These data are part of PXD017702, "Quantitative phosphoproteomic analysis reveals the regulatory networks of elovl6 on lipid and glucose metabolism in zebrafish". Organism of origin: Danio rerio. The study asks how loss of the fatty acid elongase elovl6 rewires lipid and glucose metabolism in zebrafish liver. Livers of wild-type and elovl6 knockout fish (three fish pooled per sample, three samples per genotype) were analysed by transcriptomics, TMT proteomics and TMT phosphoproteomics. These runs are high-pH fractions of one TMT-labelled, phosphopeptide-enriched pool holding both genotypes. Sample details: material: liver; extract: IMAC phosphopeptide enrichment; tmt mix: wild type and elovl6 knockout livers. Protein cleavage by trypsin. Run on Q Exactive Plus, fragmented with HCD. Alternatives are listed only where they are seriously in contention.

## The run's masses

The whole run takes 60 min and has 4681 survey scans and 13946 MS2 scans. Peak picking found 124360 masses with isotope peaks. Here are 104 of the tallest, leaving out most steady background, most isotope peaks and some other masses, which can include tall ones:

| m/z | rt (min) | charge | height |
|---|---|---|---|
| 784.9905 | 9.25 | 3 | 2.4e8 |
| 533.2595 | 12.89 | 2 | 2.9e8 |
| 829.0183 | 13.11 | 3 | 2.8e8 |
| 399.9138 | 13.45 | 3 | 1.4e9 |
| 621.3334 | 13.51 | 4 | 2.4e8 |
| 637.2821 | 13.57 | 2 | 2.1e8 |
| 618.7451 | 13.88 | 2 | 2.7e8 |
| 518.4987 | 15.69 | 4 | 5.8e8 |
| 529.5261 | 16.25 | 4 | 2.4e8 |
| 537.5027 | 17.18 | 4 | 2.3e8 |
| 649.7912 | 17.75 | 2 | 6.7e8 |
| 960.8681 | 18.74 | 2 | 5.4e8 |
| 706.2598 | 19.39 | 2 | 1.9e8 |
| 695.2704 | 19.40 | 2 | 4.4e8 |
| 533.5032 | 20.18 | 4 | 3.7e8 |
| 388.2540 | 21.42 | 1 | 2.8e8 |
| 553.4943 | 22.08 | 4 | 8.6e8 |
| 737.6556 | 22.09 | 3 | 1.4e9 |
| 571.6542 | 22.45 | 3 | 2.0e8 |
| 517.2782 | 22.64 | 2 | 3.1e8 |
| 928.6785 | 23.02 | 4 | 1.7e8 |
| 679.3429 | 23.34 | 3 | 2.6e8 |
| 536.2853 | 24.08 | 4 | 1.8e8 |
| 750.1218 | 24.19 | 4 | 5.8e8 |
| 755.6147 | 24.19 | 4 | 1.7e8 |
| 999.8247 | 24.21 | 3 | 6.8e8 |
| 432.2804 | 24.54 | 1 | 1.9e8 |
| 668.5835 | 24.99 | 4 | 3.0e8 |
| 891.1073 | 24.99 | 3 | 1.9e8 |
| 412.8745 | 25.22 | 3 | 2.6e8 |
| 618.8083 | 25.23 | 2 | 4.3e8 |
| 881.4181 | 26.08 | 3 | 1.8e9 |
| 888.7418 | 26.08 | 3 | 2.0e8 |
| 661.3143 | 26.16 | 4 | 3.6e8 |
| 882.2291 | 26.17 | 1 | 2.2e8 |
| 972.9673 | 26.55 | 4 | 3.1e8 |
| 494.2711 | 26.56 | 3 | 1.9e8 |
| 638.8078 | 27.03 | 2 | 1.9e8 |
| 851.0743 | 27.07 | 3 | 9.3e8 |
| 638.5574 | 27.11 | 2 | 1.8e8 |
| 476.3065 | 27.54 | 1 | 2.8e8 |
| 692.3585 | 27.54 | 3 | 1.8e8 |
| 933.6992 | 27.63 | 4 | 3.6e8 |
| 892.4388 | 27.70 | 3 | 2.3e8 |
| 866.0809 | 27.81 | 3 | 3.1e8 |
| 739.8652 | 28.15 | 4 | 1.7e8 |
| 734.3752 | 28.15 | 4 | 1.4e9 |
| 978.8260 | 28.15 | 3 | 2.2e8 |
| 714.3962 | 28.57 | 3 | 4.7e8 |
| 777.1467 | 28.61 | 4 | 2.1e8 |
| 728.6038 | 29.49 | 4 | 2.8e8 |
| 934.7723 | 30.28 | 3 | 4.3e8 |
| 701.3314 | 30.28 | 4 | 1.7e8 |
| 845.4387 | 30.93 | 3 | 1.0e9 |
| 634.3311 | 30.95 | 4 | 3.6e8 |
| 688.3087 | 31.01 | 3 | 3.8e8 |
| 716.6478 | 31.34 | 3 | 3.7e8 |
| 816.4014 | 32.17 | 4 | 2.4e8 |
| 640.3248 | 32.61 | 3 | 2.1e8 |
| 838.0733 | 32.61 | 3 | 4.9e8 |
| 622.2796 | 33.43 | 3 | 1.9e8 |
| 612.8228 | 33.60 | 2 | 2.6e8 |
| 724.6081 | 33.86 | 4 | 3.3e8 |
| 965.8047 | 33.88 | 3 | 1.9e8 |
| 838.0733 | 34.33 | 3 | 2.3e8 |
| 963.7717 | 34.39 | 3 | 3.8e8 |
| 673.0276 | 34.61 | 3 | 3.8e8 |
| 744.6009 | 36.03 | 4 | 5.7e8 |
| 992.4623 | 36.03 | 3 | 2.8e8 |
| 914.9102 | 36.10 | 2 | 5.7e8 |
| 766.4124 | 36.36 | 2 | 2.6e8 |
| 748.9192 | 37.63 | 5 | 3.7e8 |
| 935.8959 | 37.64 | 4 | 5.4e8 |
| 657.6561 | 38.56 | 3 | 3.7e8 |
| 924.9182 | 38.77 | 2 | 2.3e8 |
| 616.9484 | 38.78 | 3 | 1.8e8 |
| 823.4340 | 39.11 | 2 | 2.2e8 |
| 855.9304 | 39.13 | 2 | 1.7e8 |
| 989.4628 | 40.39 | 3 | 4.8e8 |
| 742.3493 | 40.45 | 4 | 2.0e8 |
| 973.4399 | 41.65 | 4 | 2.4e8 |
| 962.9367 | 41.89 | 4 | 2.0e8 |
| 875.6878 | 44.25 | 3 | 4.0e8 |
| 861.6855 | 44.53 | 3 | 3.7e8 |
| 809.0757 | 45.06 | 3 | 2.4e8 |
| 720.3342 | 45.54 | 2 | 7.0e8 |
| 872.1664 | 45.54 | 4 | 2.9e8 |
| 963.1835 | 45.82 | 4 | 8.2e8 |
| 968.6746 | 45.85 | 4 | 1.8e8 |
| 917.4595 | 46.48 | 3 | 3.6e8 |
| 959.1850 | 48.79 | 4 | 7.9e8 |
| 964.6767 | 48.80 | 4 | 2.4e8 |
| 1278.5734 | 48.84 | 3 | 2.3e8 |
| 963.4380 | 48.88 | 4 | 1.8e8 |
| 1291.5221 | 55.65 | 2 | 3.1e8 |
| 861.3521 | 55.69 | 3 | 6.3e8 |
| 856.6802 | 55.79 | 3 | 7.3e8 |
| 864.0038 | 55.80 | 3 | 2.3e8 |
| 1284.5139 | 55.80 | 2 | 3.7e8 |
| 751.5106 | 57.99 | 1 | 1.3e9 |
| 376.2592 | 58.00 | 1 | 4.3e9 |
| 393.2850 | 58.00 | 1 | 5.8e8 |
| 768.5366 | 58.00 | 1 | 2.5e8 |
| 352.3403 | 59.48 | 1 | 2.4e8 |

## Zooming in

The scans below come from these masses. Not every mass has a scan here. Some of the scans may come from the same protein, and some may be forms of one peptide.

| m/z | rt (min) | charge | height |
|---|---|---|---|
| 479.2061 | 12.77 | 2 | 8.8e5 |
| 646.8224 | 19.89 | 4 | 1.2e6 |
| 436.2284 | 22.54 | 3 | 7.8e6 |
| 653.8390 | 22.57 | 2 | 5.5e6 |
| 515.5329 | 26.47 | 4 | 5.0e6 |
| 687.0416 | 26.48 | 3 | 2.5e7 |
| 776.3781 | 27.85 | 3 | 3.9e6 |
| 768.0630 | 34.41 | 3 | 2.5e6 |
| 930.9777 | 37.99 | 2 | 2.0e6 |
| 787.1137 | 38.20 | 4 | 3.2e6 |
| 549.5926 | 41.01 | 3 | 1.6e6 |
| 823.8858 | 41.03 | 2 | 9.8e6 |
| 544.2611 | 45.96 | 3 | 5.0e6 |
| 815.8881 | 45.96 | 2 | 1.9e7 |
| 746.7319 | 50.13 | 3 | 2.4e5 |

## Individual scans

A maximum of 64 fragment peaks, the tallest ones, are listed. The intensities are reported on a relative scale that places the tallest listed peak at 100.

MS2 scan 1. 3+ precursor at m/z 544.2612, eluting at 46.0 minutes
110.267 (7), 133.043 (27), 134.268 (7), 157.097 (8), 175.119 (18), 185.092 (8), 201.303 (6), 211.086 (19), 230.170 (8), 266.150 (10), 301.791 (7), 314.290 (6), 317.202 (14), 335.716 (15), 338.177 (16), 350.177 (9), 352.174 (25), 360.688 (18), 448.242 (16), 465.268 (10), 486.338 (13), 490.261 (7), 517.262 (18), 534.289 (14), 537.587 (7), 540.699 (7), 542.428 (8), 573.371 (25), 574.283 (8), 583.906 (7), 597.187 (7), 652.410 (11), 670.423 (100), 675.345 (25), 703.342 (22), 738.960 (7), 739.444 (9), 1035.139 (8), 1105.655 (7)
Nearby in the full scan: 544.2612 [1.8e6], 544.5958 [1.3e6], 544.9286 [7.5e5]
Proposed sequence: (tmt)-SMS(ph)WC(cam)PSVVLR
Reliability: 99%
Also possible: none
Fragment assignments:
| m/z | ion |
|---|---|
| 133.043 | imm. C(cam) |
| 157.097 | int(PS-CO) |
| 175.119 | y1 |
| 185.092 | int(PS) |
| 230.170 | intact tag |
| 317.202 | b1 |
| 335.716 | y6^2+ |
| 448.242 | b2 |
| 486.338 | y4 |
| 517.262 | b3-H3PO4 |
| 573.371 | y5 |
| 652.410 | y6-H2O |
| 670.423 | y6 |
| 703.342 | b4-H3PO4 |

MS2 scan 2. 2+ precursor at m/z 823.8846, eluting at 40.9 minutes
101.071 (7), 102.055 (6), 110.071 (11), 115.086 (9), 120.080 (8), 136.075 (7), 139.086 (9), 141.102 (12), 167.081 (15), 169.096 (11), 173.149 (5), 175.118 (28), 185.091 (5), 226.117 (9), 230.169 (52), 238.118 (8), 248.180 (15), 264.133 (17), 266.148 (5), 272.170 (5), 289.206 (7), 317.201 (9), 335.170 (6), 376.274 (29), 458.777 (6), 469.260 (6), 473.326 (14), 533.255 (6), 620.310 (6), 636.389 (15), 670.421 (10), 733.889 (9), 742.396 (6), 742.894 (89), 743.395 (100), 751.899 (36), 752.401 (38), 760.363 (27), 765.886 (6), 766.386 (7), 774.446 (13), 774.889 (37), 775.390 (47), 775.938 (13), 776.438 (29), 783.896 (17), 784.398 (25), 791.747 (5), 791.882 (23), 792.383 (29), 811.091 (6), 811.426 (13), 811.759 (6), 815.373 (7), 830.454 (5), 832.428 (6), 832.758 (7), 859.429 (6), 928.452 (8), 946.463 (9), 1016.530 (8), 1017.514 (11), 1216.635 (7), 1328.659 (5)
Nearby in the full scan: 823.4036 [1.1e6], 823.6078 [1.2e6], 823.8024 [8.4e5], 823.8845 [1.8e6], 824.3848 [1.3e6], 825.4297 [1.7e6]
Against scan 1, this peptide measures about 15.99 Da heavier. The peaks in common include that scan's b1, y1 and y6.
Proposed sequence: (tmt)-SM(ox)S(ph)WC(cam)PSVVLR
Reliability: 85%
Also possible: none
Fragment assignments:
| m/z | ion |
|---|---|
| 175.118 | y1 |
| 230.169 | intact tag |
| 289.206 | a1 |
| 317.201 | b1 |
| 533.255 | b3-H3PO4 |
| 670.421 | y6 |
| 774.889 | p-H3PO4^2+ |
| 775.390 | p-H3PO4^2+ isotope |
| 791.882 | p-CH4SO^2+ |
| 792.383 | p-CH4SO^2+ isotope |
| 815.373 | p-NH3^2+ |
| 830.454 | y7 |
| 1016.530 | y8 |

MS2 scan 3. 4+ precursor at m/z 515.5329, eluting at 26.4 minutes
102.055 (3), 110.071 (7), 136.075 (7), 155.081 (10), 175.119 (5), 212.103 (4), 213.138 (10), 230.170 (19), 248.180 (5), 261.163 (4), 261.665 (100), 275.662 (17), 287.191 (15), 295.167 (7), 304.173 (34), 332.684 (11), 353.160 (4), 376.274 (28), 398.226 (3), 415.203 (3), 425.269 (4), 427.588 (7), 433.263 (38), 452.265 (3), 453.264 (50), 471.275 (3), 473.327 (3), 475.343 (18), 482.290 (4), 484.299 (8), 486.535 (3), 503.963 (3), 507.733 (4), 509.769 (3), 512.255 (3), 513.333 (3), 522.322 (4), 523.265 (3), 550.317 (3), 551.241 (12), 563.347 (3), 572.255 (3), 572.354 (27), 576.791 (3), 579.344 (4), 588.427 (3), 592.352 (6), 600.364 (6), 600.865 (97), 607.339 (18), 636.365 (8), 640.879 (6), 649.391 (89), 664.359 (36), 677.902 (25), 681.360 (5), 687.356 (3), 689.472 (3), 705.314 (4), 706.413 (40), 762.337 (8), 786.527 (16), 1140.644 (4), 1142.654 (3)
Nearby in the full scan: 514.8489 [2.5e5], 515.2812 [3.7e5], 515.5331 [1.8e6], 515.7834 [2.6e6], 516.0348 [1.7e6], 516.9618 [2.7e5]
Proposed sequence: (tmt)-GPS(ph)PGGPGNSRPTIVK(tmt)
Reliability: 99%
Also possible: none
Fragment assignments:
| m/z | ion |
|---|---|
| 155.081 | int(PG) |
| 212.103 | int(PGG) |
| 230.170 | intact tag |
| 287.191 | b1 |
| 376.274 | y1 |
| 415.203 | int(GNSR) |
| 433.263 | y10^3+ |
| 453.264 | b3-H3PO4 |
| 471.275 | y12^3+ |
| 475.343 | y2 |
| 512.255 | int(PGNSR) |
| 550.317 | b4-H3PO4 |
| 551.241 | b3 |
| 563.347 | y8-H2O^2+ |
| 572.354 | y8^2+ |
| 588.427 | y3 |
| 592.352 | y9-NH3^2+ |
| 600.865 | y9^2+ |
| 607.339 | b5-H3PO4 |
| 640.879 | y10-NH3^2+ |
| 649.391 | y10^2+ |
| 664.359 | b6-H3PO4 |
| 677.902 | y11^2+ |
| 687.356 | b13-H3PO4^2+ |
| 689.472 | y4 |
| 705.314 | b5 |
| 706.413 | y12^2+ |
| 762.337 | b6 |
| 786.527 | y5 |

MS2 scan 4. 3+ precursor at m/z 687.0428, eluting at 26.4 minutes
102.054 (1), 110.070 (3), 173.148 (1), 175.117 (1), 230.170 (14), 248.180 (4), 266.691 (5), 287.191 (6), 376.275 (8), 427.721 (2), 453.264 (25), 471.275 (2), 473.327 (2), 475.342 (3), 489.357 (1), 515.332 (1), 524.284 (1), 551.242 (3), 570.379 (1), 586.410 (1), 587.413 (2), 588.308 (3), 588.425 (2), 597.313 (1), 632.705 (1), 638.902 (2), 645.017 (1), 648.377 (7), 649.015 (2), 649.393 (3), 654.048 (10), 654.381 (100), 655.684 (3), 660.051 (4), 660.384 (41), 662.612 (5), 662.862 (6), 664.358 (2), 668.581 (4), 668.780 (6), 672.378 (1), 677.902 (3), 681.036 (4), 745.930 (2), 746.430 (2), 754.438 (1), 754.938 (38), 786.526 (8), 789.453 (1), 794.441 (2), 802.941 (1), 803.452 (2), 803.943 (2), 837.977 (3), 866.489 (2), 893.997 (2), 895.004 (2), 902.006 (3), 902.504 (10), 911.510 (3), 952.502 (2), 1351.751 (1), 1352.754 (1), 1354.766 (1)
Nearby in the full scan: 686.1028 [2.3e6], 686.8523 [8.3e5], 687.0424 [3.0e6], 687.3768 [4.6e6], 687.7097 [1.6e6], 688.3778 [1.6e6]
Same neutral mass as scan 3, at another charge and at about the same time. Shared peaks include scan 3's b1, b3, y1, y2, y3, y5, y10^2+ and y11^2+.
Proposed sequence: (tmt)-GPS(ph)PGGPGNSRPTIVK(tmt)
Reliability: 99%
Also possible: none
Fragment assignments:
| m/z | ion |
|---|---|
| 230.170 | intact tag |
| 287.191 | b1 |
| 376.275 | y1 |
| 453.264 | b3-H3PO4 |
| 475.342 | y2 |
| 515.332 | y7^2+ |
| 551.242 | b3 |
| 588.308 | b11-H3PO4^2+ |
| 588.425 | y3 |
| 649.393 | y10^2+ |
| 654.381 | p-H3PO4^3+ |
| 664.358 | b6-H3PO4 |
| 677.902 | y11^2+ |
| 681.036 | p-H2O^3+ |
| 745.930 | y13-H2O^2+ |
| 746.430 | y13-NH3^2+ |
| 754.938 | y13^2+ |
| 786.526 | y5 |
| 789.453 | y14-H3PO4^2+ |
| 837.977 | y15-H3PO4^2+ |

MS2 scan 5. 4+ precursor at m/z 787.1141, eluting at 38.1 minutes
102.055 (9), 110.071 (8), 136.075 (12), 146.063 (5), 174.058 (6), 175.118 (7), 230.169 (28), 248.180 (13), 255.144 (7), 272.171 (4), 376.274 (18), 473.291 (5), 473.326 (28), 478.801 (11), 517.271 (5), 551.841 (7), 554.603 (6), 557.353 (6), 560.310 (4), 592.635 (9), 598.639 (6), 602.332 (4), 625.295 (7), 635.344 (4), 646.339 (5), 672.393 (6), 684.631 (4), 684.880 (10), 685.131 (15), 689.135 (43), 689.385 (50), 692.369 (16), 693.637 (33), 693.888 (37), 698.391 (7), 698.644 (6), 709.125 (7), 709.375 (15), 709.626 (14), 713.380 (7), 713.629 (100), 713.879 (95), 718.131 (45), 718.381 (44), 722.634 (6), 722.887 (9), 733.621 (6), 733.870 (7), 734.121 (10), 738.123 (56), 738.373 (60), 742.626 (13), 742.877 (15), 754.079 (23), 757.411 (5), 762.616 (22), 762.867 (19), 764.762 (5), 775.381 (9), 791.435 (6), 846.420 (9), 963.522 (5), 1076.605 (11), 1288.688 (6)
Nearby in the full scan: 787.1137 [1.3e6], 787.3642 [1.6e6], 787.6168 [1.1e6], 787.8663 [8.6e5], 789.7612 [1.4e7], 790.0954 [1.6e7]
Proposed sequence: (tmt)-LHQIS(ph)RRS(ph)S(ph)S(ph)RPDLTAVGYSLPR
Reliability: 70%
Also possible: none
Fragment assignments:
| m/z | ion |
|---|---|
| 110.071 | imm. H |
| 136.075 | imm. Y |
| 175.118 | y1 |
| 230.169 | intact tag |
| 255.144 | y2-NH3 |
| 272.171 | y2 |
| 551.841 | b7-H3PO4^2+ |
| 635.344 | y5 |
| 692.369 | y6 |
| 722.887 | y13^2+ |
| 757.411 | y14-H3PO4^2+ |
| 762.616 | p-H3PO4^4+ |
| 762.867 | p-H3PO4^4+ isotope |
| 791.435 | y7 |
| 963.522 | y9 |
| 1076.605 | y10 |
| 1288.688 | y12 |

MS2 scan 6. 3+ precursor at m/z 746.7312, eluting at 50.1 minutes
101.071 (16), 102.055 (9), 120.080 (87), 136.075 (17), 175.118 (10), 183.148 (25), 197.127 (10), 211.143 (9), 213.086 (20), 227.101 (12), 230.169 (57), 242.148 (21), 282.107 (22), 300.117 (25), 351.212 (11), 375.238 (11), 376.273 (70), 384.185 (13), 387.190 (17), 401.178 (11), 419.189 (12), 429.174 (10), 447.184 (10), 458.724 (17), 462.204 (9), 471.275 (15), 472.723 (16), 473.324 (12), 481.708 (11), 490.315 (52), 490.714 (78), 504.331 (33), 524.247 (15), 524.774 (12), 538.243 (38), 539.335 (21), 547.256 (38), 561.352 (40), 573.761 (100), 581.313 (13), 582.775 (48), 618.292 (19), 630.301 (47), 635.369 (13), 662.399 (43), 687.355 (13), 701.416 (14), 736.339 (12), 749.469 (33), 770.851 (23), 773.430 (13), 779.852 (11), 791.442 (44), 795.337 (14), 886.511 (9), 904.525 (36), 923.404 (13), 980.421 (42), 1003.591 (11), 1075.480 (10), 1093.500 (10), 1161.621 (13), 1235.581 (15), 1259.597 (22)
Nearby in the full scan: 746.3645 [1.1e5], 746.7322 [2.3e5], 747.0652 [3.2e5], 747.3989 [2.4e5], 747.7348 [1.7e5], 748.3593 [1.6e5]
Proposed sequence: (tmt)-ATS(ph)PEQGLAAVLETANK(tmt)
Reliability: 90%
Also possible: (tmt)-AT(ph)SPEQGLAAVLETANK(tmt) 10%
These differ only in where the modification sits.
Fragment assignments for the leading candidate:
| m/z | ion |
|---|---|
| 101.071 | imm. Q |
| 102.055 | imm. E |
| 230.169 | intact tag |
| 242.148 | int(GLA) |
| 376.273 | y1 |
| 471.275 | b3-H3PO4 |
| 490.315 | y2 |
| 561.352 | y3 |
| 662.399 | y4 |
| 773.430 | y5-H2O |
| 791.442 | y5 |
| 795.337 | b5 |
| 886.511 | y6-H2O |
| 904.525 | y6 |
| 923.404 | b6 |
| 980.421 | b7 |
| 1003.591 | y7 |
| 1093.500 | b8 |
| 1235.581 | b10 |

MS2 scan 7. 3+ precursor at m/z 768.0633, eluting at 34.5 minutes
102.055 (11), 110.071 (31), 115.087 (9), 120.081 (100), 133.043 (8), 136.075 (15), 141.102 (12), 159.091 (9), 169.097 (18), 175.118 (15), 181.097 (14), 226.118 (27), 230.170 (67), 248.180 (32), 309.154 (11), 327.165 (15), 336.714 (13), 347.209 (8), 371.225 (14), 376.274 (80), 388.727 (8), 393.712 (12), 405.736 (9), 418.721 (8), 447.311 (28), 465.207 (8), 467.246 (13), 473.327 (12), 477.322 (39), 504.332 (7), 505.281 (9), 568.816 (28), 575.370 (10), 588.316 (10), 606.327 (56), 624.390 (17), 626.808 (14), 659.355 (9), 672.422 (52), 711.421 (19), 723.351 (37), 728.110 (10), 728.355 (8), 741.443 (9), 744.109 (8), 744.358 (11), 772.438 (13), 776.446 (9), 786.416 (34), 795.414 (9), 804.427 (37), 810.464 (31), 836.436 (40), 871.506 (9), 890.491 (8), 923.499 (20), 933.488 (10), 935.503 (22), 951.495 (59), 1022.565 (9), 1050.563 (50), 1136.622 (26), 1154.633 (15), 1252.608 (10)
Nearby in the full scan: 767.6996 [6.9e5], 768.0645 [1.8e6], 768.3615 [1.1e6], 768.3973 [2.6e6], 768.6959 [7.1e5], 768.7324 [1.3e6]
Proposed sequence: (tmt)-SSTTPTFVPAGTSS(ph)PQAK(tmt)
Reliability: 95%
Also possible: none
Fragment assignments:
| m/z | ion |
|---|---|
| 120.081 | imm. F |
| 141.102 | int(PA-CO) |
| 169.097 | int(PA) |
| 226.118 | int(PQ) |
| 230.170 | intact tag |
| 327.165 | int(PAGT) |
| 336.714 | y4^2+ |
| 371.225 | y5-H3PO4^2+ |
| 376.274 | y1 |
| 447.311 | y2 |
| 505.281 | b3 |
| 575.370 | y3 |
| 588.316 | b4-H2O |
| 606.327 | b4 |
| 626.808 | y10^2+ |
| 672.422 | y4 |
| 741.443 | y5-H3PO4 |
| 786.416 | b6-H2O |
| 804.427 | b6 |
| 923.499 | a7 |
| 933.488 | b7-H2O |
| 951.495 | b7 |
| 1022.565 | a8 |
| 1050.563 | b8 |
| 1154.633 | y10-H3PO4 |
| 1252.608 | y10 |

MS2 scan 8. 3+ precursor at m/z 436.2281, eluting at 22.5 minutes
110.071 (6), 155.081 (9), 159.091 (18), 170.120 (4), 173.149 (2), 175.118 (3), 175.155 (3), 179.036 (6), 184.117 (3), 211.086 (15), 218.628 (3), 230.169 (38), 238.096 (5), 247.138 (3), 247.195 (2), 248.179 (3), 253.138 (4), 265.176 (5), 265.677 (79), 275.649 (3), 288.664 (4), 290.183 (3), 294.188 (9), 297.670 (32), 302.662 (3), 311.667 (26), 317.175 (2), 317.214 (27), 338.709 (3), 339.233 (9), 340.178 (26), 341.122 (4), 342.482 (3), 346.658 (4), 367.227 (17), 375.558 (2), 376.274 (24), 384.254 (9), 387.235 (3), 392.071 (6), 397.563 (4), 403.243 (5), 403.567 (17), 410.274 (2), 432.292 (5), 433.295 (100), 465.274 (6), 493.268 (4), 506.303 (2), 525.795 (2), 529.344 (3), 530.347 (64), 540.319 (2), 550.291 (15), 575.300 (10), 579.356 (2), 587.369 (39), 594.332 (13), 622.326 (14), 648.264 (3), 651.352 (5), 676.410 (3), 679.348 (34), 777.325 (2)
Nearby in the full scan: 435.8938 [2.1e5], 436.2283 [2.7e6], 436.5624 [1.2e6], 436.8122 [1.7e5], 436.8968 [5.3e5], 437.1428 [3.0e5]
Proposed sequence: (tmt)-HS(ph)WGPGK(tmt)
Reliability: 99%
Also possible: none
Fragment assignments:
| m/z | ion |
|---|---|
| 110.071 | imm. H |
| 155.081 | int(GP) |
| 159.091 | imm. W |
| 184.117 | b1^2+ |
| 218.628 | b2-H3PO4^2+ |
| 230.169 | intact tag |
| 265.677 | y3^2+ |
| 294.188 | y4^2+ |
| 311.667 | b3-H3PO4^2+ |
| 339.233 | a1 |
| 340.178 | b4-H3PO4^2+ |
| 367.227 | b1 |
| 376.274 | y1 |
| 403.567 | p-H3PO4^3+ |
| 433.295 | y2 |
| 530.347 | y3 |
| 587.369 | y4 |
| 622.326 | b3-H3PO4 |
| 679.348 | b4-H3PO4 |
| 777.325 | b4 |

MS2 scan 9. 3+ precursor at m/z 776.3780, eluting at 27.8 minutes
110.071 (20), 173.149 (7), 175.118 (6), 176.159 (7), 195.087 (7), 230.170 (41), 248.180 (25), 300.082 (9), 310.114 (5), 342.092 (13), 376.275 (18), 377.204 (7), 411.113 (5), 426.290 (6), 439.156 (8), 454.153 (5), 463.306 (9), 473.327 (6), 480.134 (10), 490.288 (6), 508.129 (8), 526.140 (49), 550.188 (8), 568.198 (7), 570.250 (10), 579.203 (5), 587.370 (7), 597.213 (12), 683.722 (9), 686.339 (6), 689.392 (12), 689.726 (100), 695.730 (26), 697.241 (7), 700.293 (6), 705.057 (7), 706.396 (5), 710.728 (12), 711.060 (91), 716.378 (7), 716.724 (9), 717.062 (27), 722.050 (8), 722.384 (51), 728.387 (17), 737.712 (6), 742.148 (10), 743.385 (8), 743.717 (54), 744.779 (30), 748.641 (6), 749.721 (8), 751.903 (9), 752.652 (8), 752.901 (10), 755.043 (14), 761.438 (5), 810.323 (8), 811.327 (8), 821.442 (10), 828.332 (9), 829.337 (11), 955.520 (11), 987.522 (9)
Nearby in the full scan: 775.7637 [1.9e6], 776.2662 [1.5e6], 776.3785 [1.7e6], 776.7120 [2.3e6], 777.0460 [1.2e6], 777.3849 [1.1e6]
Proposed sequence: (tmt)-M(ox)LPQAK(tmt)ES(ph)S(ph)EESK(tmt)
Reliability: 65%
Also possible: (tmt)-M(ox)LPQAK(tmt)ESS(ph)EES(ph)K(tmt) 15%; (tmt)-M(ox)LPQAK(tmt)ES(ph)SEES(ph)K(tmt) 10%
These differ only in where the modification sits.
Fragment assignments for the leading candidate:
| m/z | ion |
|---|---|
| 230.170 | intact tag |
| 376.275 | y1 |
| 377.204 | b1 |
| 426.290 | b2-CH4SO |
| 463.306 | y2 |
| 490.288 | b2 |
| 743.717 | p-H3PO4^3+ |
| 755.043 | p-CH4SO^3+ |

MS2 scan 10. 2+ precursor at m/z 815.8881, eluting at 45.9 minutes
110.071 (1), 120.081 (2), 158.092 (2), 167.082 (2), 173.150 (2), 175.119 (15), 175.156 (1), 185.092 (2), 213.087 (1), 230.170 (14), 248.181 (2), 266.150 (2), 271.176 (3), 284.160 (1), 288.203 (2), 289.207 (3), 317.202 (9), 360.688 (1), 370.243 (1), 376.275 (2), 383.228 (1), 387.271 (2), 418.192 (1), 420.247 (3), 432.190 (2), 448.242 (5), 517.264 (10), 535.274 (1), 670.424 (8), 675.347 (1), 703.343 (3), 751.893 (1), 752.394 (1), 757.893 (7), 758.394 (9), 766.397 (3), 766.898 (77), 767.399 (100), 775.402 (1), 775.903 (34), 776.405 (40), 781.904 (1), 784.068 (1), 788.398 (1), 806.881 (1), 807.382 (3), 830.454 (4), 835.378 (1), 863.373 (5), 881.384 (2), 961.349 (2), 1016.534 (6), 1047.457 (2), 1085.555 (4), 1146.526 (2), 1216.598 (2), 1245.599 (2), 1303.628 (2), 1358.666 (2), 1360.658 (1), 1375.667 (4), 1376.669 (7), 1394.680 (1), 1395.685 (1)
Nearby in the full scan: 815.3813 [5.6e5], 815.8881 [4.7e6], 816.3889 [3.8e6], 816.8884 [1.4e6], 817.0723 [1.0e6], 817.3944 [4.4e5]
The same neutral mass as scan 1, in a different charge state and at about the same time. The peaks in common include scan 1's b1, b2, y1 and y6.
Proposed sequence: (tmt)-SMS(ph)WC(cam)PSVVLR
Reliability: 99%
Also possible: none
Fragment assignments:
| m/z | ion |
|---|---|
| 158.092 | y1-NH3 |
| 167.082 | int(PS-H2O) |
| 175.119 | y1 |
| 185.092 | int(PS) |
| 230.170 | intact tag |
| 266.150 | int(PSV-H2O) |
| 271.176 | y2-NH3 |
| 284.160 | int(PSV) |
| 288.203 | y2 |
| 289.207 | a1 |
| 317.202 | b1 |
| 370.243 | y3-NH3 |
| 383.228 | int(PSVV) |
| 387.271 | y3 |
| 420.247 | a2 |
| 448.242 | b2 |
| 517.264 | b3-H3PO4 |
| 670.424 | y6 |
| 703.343 | b4-H3PO4 |
| 766.898 | p-H3PO4^2+ |
| 767.399 | p-H3PO4^2+ isotope |
| 806.881 | p-H2O^2+ |
| 807.382 | p-H2O^2+ isotope |
| 830.454 | y7 |
| 863.373 | b5-H3PO4 |
| 961.349 | b5 |
| 1016.534 | y8 |
| 1047.457 | b7-H3PO4 |
| 1085.555 | y9-H3PO4 |
| 1146.526 | b8-H3PO4 |
| 1216.598 | y10-H3PO4 |
| 1245.599 | b9-H3PO4 |

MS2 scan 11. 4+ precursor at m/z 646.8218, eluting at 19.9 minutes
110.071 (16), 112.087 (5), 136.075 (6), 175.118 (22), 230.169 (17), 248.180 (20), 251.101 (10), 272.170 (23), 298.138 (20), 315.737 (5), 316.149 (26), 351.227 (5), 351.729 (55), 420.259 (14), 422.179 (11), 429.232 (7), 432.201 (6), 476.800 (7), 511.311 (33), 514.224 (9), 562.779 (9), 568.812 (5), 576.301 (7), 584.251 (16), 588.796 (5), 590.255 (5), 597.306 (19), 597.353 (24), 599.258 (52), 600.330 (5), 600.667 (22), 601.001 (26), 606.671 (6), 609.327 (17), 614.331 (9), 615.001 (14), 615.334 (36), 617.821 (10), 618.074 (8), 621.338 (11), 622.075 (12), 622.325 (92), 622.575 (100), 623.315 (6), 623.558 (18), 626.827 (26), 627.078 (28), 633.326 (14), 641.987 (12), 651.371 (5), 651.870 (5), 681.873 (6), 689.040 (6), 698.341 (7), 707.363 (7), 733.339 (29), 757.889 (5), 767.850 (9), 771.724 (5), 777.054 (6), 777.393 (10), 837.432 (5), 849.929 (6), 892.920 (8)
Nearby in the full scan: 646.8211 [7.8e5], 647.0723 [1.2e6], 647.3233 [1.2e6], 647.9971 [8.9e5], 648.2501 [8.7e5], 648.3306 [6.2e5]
Proposed sequence: (tmt)-K(tmt)DHIS(ph)PEDETK(tmt)DSC(cam)R
Reliability: 99%
Also possible: none
Fragment assignments:
| m/z | ion |
|---|---|
| 110.071 | imm. H |
| 112.087 | imm. R-NH3 |
| 175.118 | y1 |
| 230.169 | intact tag |
| 351.729 | b2^2+ |
| 420.259 | b3^2+ |
| 422.179 | y3 |
| 476.800 | b4^2+ |
| 511.311 | b5-H3PO4^2+ |
| 562.779 | y7^2+ |
| 622.325 | p-H3PO4^4+ |
| 622.575 | p-H3PO4^4+ isotope |
| 681.873 | b8-H3PO4^2+ |
| 733.339 | y10^2+ |
| 767.850 | y11-H3PO4^2+ |
| 892.920 | y13-H3PO4^2+ |

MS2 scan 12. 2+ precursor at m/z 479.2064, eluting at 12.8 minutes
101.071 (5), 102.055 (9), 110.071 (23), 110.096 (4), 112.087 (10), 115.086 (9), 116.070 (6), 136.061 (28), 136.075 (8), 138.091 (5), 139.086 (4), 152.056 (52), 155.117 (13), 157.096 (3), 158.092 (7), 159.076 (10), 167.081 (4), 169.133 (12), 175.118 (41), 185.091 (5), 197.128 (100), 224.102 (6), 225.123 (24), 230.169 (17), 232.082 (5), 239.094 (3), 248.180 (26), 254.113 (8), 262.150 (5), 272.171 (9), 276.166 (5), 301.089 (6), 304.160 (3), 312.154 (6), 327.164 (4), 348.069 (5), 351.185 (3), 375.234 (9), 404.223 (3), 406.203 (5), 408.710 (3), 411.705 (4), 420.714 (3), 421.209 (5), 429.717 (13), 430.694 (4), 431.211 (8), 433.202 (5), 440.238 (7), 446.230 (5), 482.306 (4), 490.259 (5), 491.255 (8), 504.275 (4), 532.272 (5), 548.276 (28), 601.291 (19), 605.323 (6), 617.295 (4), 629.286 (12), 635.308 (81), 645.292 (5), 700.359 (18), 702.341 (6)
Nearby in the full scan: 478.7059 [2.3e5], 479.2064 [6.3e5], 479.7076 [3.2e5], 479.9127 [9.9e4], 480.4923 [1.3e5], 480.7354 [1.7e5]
Proposed sequence: (ac)-S(ph)LSGSQTR
Reliability: 95%
Also possible: none
Fragment assignments:
| m/z | ion |
|---|---|
| 101.071 | imm. Q |
| 112.087 | imm. R-NH3 |
| 158.092 | y1-NH3 |
| 175.118 | y1 |
| 225.123 | b2-H3PO4 |
| 276.166 | y2 |
| 312.154 | b3-H3PO4 |
| 404.223 | y3 |
| 491.255 | y4 |
| 548.276 | y5 |
| 617.295 | y6-H2O |
| 635.308 | y6 |

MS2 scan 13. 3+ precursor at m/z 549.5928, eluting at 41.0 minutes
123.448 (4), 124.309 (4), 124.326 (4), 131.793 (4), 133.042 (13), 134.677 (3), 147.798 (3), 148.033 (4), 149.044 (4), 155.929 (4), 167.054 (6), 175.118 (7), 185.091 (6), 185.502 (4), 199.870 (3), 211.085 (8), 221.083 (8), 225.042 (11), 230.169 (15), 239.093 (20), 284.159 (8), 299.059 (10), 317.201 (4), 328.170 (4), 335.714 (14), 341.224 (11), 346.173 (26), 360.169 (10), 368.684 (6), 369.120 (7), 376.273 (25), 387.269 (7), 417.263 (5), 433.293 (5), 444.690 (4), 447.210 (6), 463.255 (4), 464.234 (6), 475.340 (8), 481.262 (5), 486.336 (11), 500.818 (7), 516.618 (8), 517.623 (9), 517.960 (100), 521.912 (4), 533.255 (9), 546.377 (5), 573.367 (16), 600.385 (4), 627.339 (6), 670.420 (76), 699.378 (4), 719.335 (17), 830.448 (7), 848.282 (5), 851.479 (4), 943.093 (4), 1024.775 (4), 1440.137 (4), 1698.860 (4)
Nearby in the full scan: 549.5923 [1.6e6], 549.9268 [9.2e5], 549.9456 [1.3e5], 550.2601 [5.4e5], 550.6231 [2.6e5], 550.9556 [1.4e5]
Same neutral mass as scan 2, in a different charge state and at about the same time. Recurring here: scan 2's b1, y1, y6 and y7.
Proposed sequence: (tmt)-SM(ox)S(ph)WC(cam)PSVVLR
Reliability: 99%
Also possible: none
Fragment assignments:
| m/z | ion |
|---|---|
| 133.042 | imm. C(cam) |
| 175.118 | y1 |
| 230.169 | intact tag |
| 284.159 | int(PSV) |
| 317.201 | b1 |
| 335.714 | y6^2+ |
| 387.269 | y3 |
| 464.234 | b2 |
| 486.336 | y4 |
| 533.255 | b3-H3PO4 |
| 573.367 | y5 |
| 670.420 | y6 |
| 719.335 | b4-H3PO4 |
| 830.448 | y7 |

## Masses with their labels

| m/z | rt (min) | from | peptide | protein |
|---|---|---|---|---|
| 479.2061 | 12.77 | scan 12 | (ac)-S(ph)LSGSQTR | dspa |
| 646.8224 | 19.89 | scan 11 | (tmt)-K(tmt)DHIS(ph)PEDETK(tmt)DSC(cam)R | ino80 |
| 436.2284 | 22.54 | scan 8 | (tmt)-HS(ph)WGPGK(tmt) | akap13 |
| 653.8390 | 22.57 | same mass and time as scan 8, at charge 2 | (tmt)-HS(ph)WGPGK(tmt) | akap13 |
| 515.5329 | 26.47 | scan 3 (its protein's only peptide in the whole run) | (tmt)-GPS(ph)PGGPGNSRPTIVK(tmt) | rbm12 (rests on one peptide) |
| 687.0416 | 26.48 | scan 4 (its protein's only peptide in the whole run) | (tmt)-GPS(ph)PGGPGNSRPTIVK(tmt) | rbm12 (rests on one peptide) |
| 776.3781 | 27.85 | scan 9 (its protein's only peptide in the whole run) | (tmt)-M(ox)LPQAK(tmt)ES(ph)S(ph)EESK(tmt) (site uncertain) | kng1 (rests on one peptide) |
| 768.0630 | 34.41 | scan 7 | (tmt)-SSTTPTFVPAGTSS(ph)PQAK(tmt) | ino80 |
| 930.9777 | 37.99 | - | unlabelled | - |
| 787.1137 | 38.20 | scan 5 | (tmt)-LHQIS(ph)RRS(ph)S(ph)S(ph)RPDLTAVGYSLPR (uncertain) | dspa, if the peptide is right |
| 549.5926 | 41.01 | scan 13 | (tmt)-SM(ox)S(ph)WC(cam)PSVVLR | akap13 |
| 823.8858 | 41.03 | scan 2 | (tmt)-SM(ox)S(ph)WC(cam)PSVVLR | akap13 |
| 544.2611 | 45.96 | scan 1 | (tmt)-SMS(ph)WC(cam)PSVVLR | akap13 |
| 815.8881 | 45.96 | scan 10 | (tmt)-SMS(ph)WC(cam)PSVVLR | akap13 |
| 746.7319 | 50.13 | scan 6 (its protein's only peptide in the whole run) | (tmt)-ATS(ph)PEQGLAAVLETANK(tmt) (site uncertain) | cc2d1b (rests on one peptide) |

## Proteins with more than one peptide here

- Scans 1, 2, 8, 10 and 13: 2 peptides of A-kinase anchor protein 13 isoform X1 (akap13, A0A8M3AWE0). These scans cover residues 1266-1272 and 1300-1310 of its 2553 residues.
- Scans 7 and 11: 2 peptides of Chromatin-remodeling ATPase INO80 (ino80, A0A8M3ARX1). These scans cover residues 72-86 and 1506-1523 of its 1558 residues.